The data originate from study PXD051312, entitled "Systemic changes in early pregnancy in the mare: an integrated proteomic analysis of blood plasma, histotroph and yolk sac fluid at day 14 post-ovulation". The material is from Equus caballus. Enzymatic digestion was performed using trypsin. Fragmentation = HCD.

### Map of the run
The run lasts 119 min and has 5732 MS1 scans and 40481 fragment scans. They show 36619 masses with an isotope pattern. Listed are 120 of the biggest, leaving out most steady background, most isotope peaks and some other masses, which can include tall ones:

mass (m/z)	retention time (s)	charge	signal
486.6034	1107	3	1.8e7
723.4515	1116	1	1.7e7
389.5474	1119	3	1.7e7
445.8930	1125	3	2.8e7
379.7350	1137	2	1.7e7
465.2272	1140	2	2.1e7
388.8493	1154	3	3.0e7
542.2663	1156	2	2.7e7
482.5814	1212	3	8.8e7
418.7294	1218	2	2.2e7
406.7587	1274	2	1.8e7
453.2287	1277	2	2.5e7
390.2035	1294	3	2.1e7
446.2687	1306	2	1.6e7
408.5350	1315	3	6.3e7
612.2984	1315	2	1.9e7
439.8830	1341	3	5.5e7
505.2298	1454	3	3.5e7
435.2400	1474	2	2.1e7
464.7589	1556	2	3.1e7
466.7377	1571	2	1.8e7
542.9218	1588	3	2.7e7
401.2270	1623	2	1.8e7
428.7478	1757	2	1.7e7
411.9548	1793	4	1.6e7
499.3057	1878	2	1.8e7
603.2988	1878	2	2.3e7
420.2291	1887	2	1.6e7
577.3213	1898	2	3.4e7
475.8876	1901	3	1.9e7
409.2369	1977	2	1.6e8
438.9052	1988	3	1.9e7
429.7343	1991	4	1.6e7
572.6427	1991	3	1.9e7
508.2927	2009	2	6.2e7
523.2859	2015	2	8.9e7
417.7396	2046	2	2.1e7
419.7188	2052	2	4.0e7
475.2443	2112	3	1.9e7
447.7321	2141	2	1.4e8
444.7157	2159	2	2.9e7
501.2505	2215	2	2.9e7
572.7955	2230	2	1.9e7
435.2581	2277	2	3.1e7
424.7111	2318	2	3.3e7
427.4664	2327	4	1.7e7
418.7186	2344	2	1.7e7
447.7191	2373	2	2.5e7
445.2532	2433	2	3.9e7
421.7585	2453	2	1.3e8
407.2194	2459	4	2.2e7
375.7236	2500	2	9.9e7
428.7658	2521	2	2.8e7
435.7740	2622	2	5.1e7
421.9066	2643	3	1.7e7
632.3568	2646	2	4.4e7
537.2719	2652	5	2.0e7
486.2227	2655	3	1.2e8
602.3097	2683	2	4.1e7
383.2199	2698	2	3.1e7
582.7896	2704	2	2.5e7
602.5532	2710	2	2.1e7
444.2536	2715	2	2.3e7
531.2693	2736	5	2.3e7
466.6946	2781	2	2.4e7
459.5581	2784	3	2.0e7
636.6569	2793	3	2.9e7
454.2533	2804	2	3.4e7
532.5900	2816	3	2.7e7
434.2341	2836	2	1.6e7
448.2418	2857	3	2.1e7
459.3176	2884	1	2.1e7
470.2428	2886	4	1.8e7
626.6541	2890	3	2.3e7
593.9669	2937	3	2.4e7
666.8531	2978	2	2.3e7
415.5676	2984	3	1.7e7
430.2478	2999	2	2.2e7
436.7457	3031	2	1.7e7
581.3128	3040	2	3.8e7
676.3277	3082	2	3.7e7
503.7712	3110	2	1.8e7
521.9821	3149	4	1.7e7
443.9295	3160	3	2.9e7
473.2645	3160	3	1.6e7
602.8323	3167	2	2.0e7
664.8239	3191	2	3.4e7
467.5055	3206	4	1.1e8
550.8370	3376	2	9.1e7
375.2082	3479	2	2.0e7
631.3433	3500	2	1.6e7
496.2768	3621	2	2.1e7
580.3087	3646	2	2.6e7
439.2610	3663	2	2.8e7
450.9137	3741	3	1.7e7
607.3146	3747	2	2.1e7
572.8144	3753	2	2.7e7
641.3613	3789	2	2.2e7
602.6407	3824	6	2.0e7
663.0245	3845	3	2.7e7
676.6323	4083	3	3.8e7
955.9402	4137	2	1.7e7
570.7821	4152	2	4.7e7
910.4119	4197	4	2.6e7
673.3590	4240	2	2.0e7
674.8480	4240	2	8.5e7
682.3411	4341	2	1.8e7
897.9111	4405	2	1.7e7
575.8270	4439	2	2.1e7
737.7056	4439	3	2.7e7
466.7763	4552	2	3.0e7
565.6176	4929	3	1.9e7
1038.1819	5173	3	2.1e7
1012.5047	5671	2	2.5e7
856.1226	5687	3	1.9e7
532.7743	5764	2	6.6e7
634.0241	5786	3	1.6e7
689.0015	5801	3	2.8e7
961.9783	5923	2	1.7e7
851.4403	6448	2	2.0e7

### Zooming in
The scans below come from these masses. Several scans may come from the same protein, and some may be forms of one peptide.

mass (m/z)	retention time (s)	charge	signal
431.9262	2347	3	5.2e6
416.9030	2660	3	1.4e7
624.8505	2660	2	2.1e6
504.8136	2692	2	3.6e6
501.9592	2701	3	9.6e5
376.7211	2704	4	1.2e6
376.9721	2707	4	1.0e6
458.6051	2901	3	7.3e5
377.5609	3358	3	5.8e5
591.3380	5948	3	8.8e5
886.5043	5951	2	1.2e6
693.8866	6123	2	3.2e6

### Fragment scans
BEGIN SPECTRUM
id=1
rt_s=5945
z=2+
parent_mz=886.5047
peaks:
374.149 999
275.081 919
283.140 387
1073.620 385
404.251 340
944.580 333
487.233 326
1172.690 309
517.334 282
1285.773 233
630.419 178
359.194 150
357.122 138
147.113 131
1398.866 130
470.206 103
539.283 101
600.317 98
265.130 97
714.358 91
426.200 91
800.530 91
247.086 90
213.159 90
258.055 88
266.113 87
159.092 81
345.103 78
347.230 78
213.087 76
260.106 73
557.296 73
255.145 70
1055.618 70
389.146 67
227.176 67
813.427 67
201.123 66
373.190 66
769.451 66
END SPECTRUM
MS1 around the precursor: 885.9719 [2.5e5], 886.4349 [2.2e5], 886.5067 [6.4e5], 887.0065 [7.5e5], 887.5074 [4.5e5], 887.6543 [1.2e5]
First choice: NC[Carbamidomethyl]VLLVEGSGLLLGSLK (0.99)
Fragment annotation:
147.113 → y1
347.230 → y3
404.251 → y4
517.334 → y5
630.419 → y6
800.530 → y8
944.580 → y10
1073.620 → y11
1172.690 → y12
1285.773 → y13
1398.866 → y14
275.081 → b2
374.149 → b3
487.233 → b4
600.317 → b5
1055.618 → y11-18
258.055 → b2-17
357.122 → b3-17
470.206 → b4-17
247.086 → a2
201.123 → internal SL
213.159 → internal VL
227.176 → internal LL
260.106 → internal C[Carbamidomethyl]V
373.190 → internal C[Carbamidomethyl]VL

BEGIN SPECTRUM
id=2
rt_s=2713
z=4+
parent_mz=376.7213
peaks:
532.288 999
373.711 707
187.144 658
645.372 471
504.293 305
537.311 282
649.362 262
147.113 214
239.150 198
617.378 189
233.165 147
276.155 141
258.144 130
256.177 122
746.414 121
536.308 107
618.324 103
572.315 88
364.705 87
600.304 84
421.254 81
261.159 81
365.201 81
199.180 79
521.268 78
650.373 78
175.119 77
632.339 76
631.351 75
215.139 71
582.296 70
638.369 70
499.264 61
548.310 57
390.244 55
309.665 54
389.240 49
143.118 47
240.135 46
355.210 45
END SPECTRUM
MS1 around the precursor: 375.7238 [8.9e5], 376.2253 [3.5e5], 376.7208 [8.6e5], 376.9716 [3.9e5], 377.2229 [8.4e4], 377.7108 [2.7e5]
First choice: VRFEILPTRSGTK (0.99)
Fragment annotation:
147.113 → y1
548.310 → y5
649.362 → y6
746.414 → y7
373.711 → y7(2+)
256.177 → b2
532.288 → b4
645.372 → b5
631.351 → y6-18
632.339 → y6-17
364.705 → y7-18(2+)
365.201 → y7-17(2+)
239.150 → b2-17
504.293 → a4
617.378 → a5
355.210 → internal PTR
499.264 → internal PTRSG

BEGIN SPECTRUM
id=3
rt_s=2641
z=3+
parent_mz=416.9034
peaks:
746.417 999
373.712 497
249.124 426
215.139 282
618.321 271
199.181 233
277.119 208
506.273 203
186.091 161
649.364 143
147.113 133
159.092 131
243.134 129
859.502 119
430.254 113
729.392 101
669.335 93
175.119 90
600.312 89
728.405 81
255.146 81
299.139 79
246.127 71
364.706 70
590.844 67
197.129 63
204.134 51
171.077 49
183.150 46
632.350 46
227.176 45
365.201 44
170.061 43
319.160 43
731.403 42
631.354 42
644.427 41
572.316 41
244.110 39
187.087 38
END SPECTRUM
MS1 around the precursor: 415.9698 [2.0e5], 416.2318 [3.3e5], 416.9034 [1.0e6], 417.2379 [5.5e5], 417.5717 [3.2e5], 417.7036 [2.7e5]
Against scan 2, this peptide measures about 255.17 Da lighter. Shared peaks include that scan's y1, y6, y7 and y7(2+). Moved by the same mass: scan 2's b4 to 277.119 (b2 here).
First choice: FEILPTRSGTK (0.99)
Fragment annotation:
147.113 → y1
649.364 → y6
746.417 → y7
373.712 → y7(2+)
859.502 → y8
430.254 → y8(2+)
277.119 → b2
631.354 → y6-18
728.405 → y7-18
729.392 → y7-17
364.706 → y7-18(2+)
365.201 → y7-17(2+)
249.124 → a2
199.181 → internal IL-28
215.139 → internal EI-28
227.176 → internal IL
243.134 → internal EI
600.312 → internal PTRSGT

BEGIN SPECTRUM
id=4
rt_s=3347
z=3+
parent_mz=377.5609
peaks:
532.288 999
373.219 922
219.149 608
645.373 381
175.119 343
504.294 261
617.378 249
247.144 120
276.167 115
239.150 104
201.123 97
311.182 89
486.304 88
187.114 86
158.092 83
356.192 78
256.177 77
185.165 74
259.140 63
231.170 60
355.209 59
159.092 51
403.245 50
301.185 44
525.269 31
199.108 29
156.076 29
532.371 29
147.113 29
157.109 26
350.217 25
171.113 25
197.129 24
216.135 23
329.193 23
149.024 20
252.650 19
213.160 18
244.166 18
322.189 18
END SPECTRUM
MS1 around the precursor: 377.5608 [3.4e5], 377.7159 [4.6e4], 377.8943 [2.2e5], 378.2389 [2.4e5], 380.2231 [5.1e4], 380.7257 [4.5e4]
Against scan 2, the neutral mass is about 373.20 Da lighter. The peaks in common include scan 2's b2, b4 and b5. Moved by the same mass, divided by the ion's charge: scan 2's y5 to 175.119 (y1 here), y6 to 276.167 (y2 here), y7 to 373.219 (y3 here), y7(2+) to 187.114 (y3(2+) here).
First choice: VRFEILPTR (0.99)
Fragment annotation:
175.119 → y1
276.167 → y2
373.219 → y3
187.114 → y3(2+)
486.304 → y4
256.177 → b2
403.245 → b3
532.288 → b4
645.373 → b5
157.109 → y1-18
158.092 → y1-17
259.140 → y2-17
355.209 → y3-18
356.192 → y3-17
239.150 → b2-17
504.294 → a4
617.378 → a5
171.113 → internal PT-28
199.108 → internal PT

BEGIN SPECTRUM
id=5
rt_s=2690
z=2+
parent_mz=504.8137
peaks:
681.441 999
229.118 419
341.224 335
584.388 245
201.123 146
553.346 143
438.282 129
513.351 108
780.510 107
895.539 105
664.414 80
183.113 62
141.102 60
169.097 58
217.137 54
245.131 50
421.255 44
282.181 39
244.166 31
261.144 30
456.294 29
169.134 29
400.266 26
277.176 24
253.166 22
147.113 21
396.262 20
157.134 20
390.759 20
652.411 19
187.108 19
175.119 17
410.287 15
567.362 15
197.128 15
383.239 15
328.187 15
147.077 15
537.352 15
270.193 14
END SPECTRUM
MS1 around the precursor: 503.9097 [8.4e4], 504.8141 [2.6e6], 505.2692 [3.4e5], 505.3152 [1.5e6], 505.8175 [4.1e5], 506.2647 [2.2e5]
First choice: IDVPALRPK (0.99)
Fragment annotation:
147.113 → y1
244.166 → y2
400.266 → y3
513.351 → y4
584.388 → y5
681.441 → y6
341.224 → y6(2+)
780.510 → y7
390.759 → y7(2+)
895.539 → y8
229.118 → b2
328.187 → b3
567.362 → y5-17
664.414 → y6-17
201.123 → a2
141.102 → internal PA-28
169.097 → internal PA
169.134 → internal VP-28
197.128 → internal VP
270.193 → internal LR
282.181 → internal PAL
438.282 → internal PALR

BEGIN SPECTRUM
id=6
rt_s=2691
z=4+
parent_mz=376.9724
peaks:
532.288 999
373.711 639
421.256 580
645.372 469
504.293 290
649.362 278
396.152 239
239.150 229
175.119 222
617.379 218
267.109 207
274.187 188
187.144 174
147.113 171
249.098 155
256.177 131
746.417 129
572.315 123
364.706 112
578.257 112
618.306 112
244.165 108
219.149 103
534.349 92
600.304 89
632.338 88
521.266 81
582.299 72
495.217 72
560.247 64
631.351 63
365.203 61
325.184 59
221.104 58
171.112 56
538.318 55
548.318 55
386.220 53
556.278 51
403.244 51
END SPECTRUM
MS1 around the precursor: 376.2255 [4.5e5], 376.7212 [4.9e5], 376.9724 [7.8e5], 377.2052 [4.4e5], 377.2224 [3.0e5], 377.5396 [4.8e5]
First choice: VRFEILPTRSGTK via the M+1 peak (0.99)
Fragment annotation:
147.113 → y1
548.318 → y5
649.362 → y6
325.184 → y6(2+)
746.417 → y7
373.711 → y7(2+)
256.177 → b2
403.244 → b3
532.288 → b4
645.372 → b5
631.351 → y6-18
632.338 → y6-17
364.706 → y7-18(2+)
239.150 → b2-17
386.220 → b3-17
504.293 → a4
617.379 → a5

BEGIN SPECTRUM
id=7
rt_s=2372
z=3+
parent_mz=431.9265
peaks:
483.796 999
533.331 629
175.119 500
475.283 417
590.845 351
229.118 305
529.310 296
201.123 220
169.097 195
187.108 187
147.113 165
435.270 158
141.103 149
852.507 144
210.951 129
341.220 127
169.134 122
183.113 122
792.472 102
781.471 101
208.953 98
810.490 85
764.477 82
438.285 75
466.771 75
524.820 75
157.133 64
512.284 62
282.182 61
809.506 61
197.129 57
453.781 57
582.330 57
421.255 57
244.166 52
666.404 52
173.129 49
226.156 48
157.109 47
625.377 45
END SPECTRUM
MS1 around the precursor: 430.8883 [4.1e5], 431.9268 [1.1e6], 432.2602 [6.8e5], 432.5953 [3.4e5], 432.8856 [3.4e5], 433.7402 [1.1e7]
Relative to scan 5, the neutral mass is about 285.14 Da heavier. Recurring here: scan 5's b2. Moved by the same mass, divided by the ion's charge: that scan's y2 to 529.310 (y4 here), y6(2+) to 483.796 (y8(2+) here), y7(2+) to 533.331 (y9(2+) here).
First choice: IDVPALRPKER (0.99)
Fragment annotation:
175.119 → y1
529.310 → y4
435.270 → y7(2+)
483.796 → y8(2+)
533.331 → y9(2+)
590.845 → y10(2+)
229.118 → b2
157.109 → y1-18
512.284 → y4-17
781.471 → y6-17
852.507 → y7-17
475.283 → y8-17(2+)
524.820 → y9-17(2+)
582.330 → y10-17(2+)
201.123 → a2
141.103 → internal PA-28
169.097 → internal PA
169.134 → internal VP-28
197.129 → internal VP
226.156 → internal PK
282.182 → internal PAL
438.285 → internal PALR

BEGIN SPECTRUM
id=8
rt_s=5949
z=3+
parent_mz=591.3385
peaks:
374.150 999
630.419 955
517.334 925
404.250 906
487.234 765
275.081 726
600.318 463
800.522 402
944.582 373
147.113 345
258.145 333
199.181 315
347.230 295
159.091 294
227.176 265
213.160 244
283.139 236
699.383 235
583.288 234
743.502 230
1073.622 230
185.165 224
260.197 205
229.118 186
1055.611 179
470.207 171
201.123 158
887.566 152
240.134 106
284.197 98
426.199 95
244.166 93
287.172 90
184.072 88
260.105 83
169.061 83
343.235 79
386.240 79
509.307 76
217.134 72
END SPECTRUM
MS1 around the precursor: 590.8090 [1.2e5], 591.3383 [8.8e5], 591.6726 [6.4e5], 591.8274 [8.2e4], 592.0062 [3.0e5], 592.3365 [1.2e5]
The same neutral mass as scan 1, at another charge and at about the same time. Recurring here: scan 1's y1, y3, y4, y5, y6, y8, y10 and y11.
First choice: NC[Carbamidomethyl]VLLVEGSGLLLGSLK (0.99)
Fragment annotation:
147.113 → y1
260.197 → y2
347.230 → y3
404.250 → y4
517.334 → y5
630.419 → y6
743.502 → y7
800.522 → y8
887.566 → y9
944.582 → y10
1073.622 → y11
275.081 → b2
374.150 → b3
487.234 → b4
600.318 → b5
699.383 → b6
386.240 → y4-18
1055.611 → y11-18
470.207 → b4-17
583.288 → b5-17
185.165 → internal VL-28
199.181 → internal LL-28
201.123 → internal SL
213.160 → internal VL
227.176 → internal LL
229.118 → internal VE
240.134 → internal SGL-18
258.145 → internal SGL
260.105 → internal C[Carbamidomethyl]V
284.197 → internal GLL

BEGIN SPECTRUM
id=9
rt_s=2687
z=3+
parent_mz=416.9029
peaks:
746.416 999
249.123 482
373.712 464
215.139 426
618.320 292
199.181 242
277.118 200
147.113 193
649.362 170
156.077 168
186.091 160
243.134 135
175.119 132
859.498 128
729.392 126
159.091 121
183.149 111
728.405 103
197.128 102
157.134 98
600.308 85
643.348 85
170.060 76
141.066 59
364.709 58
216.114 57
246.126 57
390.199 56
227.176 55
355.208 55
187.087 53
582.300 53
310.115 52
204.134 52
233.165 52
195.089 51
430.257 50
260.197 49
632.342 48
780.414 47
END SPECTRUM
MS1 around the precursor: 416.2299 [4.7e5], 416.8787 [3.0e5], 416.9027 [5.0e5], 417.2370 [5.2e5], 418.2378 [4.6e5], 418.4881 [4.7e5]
The same precursor as scan 3. Shared peaks include that scan's b2, y1, y6, y7, y7(2+), y8 and y8(2+).
First choice: FEILPTRSGTK (0.99)
Fragment annotation:
147.113 → y1
649.362 → y6
746.416 → y7
373.712 → y7(2+)
859.498 → y8
430.257 → y8(2+)
277.118 → b2
390.199 → b3
632.342 → y6-17
728.405 → y7-18
729.392 → y7-17
364.709 → y7-18(2+)
249.123 → a2
199.181 → internal IL-28
215.139 → internal EI-28
227.176 → internal IL
243.134 → internal EI
355.208 → internal PTR
600.308 → internal PTRSGT

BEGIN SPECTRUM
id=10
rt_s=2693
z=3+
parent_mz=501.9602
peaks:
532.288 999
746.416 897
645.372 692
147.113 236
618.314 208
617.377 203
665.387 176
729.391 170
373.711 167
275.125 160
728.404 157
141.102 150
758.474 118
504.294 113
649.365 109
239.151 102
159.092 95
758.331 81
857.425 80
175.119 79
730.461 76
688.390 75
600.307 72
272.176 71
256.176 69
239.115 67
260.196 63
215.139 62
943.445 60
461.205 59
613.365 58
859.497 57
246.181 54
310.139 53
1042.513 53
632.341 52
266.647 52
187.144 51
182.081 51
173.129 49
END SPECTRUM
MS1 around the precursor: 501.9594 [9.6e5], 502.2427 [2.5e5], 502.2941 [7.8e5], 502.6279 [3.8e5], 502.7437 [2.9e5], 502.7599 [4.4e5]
The same neutral mass as scan 2, in a different charge state and at about the same time. Recurring here: that scan's b2, b4, b5, y1, y6, y7 and y7(2+).
First choice: VRFEILPTRSGTK (0.99)
Fragment annotation:
147.113 → y1
649.365 → y6
746.416 → y7
373.711 → y7(2+)
859.497 → y8
256.176 → b2
532.288 → b4
266.647 → b4(2+)
645.372 → b5
632.341 → y6-17
728.404 → y7-18
729.391 → y7-17
239.151 → b2-17
504.294 → a4
617.377 → a5
600.307 → internal PTRSGT

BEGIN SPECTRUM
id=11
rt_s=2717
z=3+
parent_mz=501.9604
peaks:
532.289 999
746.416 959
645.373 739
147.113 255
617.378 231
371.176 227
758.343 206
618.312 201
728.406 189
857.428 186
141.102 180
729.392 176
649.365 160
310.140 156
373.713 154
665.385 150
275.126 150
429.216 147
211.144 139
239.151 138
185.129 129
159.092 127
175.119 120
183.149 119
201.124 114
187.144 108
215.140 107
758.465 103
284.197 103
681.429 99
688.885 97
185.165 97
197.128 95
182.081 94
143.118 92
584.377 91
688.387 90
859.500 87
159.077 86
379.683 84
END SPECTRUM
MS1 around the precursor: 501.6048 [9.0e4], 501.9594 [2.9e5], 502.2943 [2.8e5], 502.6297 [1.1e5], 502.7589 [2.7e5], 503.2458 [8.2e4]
The same precursor as scan 10 and at about the same time. The peaks in common include scan 10's b4, b5, y1, y6, y7, y7(2+) and y8.
First choice: VRFEILPTRSGTK (0.90)
Fragment annotation:
147.113 → y1
649.365 → y6
746.416 → y7
373.713 → y7(2+)
859.500 → y8
532.289 → b4
645.373 → b5
728.406 → y7-18
729.392 → y7-17
239.151 → b2-17
617.378 → a5
159.077 → internal GT
183.149 → internal LP-28
211.144 → internal LP

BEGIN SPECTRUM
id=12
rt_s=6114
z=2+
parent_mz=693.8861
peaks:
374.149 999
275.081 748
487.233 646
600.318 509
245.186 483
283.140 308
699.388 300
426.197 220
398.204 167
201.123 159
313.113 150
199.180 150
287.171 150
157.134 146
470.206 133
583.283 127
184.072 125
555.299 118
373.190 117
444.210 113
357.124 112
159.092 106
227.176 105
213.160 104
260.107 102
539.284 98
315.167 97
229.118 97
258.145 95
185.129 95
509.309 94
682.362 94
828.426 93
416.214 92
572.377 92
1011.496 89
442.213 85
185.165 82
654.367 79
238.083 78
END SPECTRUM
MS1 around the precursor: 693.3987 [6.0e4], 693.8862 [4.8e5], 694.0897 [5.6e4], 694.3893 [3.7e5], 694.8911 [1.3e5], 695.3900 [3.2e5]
Compared with scan 8, this peptide measures about 385.24 Da lighter. The peaks in common include scan 8's b2, b3, b4, b5 and b6. Shifted by that mass: scan 8's y6 to 245.186 (y2 here).
First choice: NC[Carbamidomethyl]VLLVEGSGLLL (0.99)
Fragment annotation:
245.186 → y2
275.081 → b2
374.149 → b3
487.233 → b4
600.318 → b5
699.388 → b6
828.426 → b7
227.176 → y2-18
357.124 → b3-17
470.206 → b4-17
682.362 → b6-17
1011.496 → b10-18
185.165 → internal VL-28
201.123 → internal VE-28
213.160 → internal VL
229.118 → internal VE
258.145 → internal SGL
260.107 → internal C[Carbamidomethyl]V
315.167 → internal GSGL
373.190 → internal C[Carbamidomethyl]VL

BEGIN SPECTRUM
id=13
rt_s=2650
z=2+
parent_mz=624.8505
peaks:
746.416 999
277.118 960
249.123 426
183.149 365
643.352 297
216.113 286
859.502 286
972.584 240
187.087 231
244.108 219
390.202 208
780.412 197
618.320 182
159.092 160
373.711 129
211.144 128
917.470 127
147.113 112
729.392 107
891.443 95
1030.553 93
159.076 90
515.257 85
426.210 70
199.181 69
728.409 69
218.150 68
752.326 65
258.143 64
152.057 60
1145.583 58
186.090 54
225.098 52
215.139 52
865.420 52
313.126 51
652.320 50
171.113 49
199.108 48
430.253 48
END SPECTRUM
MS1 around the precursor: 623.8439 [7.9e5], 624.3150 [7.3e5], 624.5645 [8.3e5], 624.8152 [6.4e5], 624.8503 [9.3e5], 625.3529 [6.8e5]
Same neutral mass as scan 9, at another charge. Shared peaks include that scan's b2, b3, y1, y7, y7(2+), y8 and y8(2+).
First choice: FEILPTRSGTK (0.90)
Fragment annotation:
147.113 → y1
746.416 → y7
373.711 → y7(2+)
859.502 → y8
430.253 → y8(2+)
972.584 → y9
277.118 → b2
390.202 → b3
728.409 → y7-18
729.392 → y7-17
249.123 → a2
159.076 → internal GT
171.113 → internal PT-28
183.149 → internal LP-28
199.108 → internal PT
211.144 → internal LP

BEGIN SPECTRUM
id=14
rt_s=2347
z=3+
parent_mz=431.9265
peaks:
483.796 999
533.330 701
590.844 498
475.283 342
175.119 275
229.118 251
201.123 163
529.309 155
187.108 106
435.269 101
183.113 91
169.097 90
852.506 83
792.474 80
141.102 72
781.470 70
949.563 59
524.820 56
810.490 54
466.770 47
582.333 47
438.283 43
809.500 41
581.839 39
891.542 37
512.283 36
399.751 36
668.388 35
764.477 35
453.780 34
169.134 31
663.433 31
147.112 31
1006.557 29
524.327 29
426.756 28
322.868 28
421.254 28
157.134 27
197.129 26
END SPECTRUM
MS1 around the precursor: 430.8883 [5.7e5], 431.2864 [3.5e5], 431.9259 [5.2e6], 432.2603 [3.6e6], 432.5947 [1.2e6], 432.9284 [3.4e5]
Same precursor as scan 7 and at about the same time. Shared peaks include scan 7's b2, y1, y4, y7(2+), y8(2+), y9(2+) and y10(2+).
First choice: IDVPALRPKER (0.99)
Fragment annotation:
175.119 → y1
529.309 → y4
399.751 → y6(2+)
435.269 → y7(2+)
483.796 → y8(2+)
322.868 → y8(3+)
533.330 → y9(2+)
590.844 → y10(2+)
229.118 → b2
512.283 → y4-17
668.388 → y5-17
781.470 → y6-17
852.506 → y7-17
426.756 → y7-17(2+)
949.563 → y8-17
475.283 → y8-17(2+)
524.327 → y9-18(2+)
524.820 → y9-17(2+)
581.839 → y10-18(2+)
582.333 → y10-17(2+)
201.123 → a2
141.102 → internal PA-28
169.097 → internal PA
169.134 → internal VP-28
197.129 → internal VP
438.283 → internal PALR
663.433 → internal PALRPK

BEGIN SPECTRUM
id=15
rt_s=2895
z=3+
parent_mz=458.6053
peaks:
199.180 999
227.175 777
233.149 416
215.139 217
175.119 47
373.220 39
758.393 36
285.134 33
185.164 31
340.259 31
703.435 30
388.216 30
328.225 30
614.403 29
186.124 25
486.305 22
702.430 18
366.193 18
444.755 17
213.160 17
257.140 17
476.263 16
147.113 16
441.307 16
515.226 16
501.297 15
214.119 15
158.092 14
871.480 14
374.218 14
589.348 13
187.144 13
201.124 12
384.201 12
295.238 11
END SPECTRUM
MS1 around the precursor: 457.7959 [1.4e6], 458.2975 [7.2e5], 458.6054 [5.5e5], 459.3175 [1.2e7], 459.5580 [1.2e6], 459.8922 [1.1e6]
Compared with scan 4, the neutral mass is about 243.13 Da heavier. The peaks in common include that scan's y1, y3 and y4.
First choice: SRVRFEILPTR (0.90)
Fragment annotation:
175.119 → y1
373.220 → y3
486.305 → y4
388.216 → b6(2+)
444.755 → b7(2+)
501.297 → b8(2+)
158.092 → y1-17
758.393 → b6-17
871.480 → b7-17

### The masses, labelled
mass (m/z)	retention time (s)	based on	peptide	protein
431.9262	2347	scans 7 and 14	IDVPALRPKER	TGM3
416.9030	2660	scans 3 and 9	FEILPTRSGTK	TGM3
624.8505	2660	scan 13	FEILPTRSGTK	TGM3
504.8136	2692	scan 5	IDVPALRPK	TGM3
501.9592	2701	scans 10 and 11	VRFEILPTRSGTK	TGM3
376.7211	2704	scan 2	VRFEILPTRSGTK	TGM3
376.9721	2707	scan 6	VRFEILPTRSGTK via the M+1 peak	TGM3
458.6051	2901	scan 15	SRVRFEILPTR	TGM3
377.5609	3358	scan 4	VRFEILPTR	TGM3
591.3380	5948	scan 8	NC[Carbamidomethyl]VLLVEGSGLLLGSLK	TGM3
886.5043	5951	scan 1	NC[Carbamidomethyl]VLLVEGSGLLLGSLK	TGM3
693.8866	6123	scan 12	NC[Carbamidomethyl]VLLVEGSGLLL	TGM3

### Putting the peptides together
- Scans 1, 2, 3, 4, 5, 6, 7, 8, 9, 10, 11, 12, 13, 14 and 15: 8 peptides of protein-glutamine gamma-glutamyltransferase (TGM3, F6YMM5). These scans cover residues 628-670 of its 694 residues.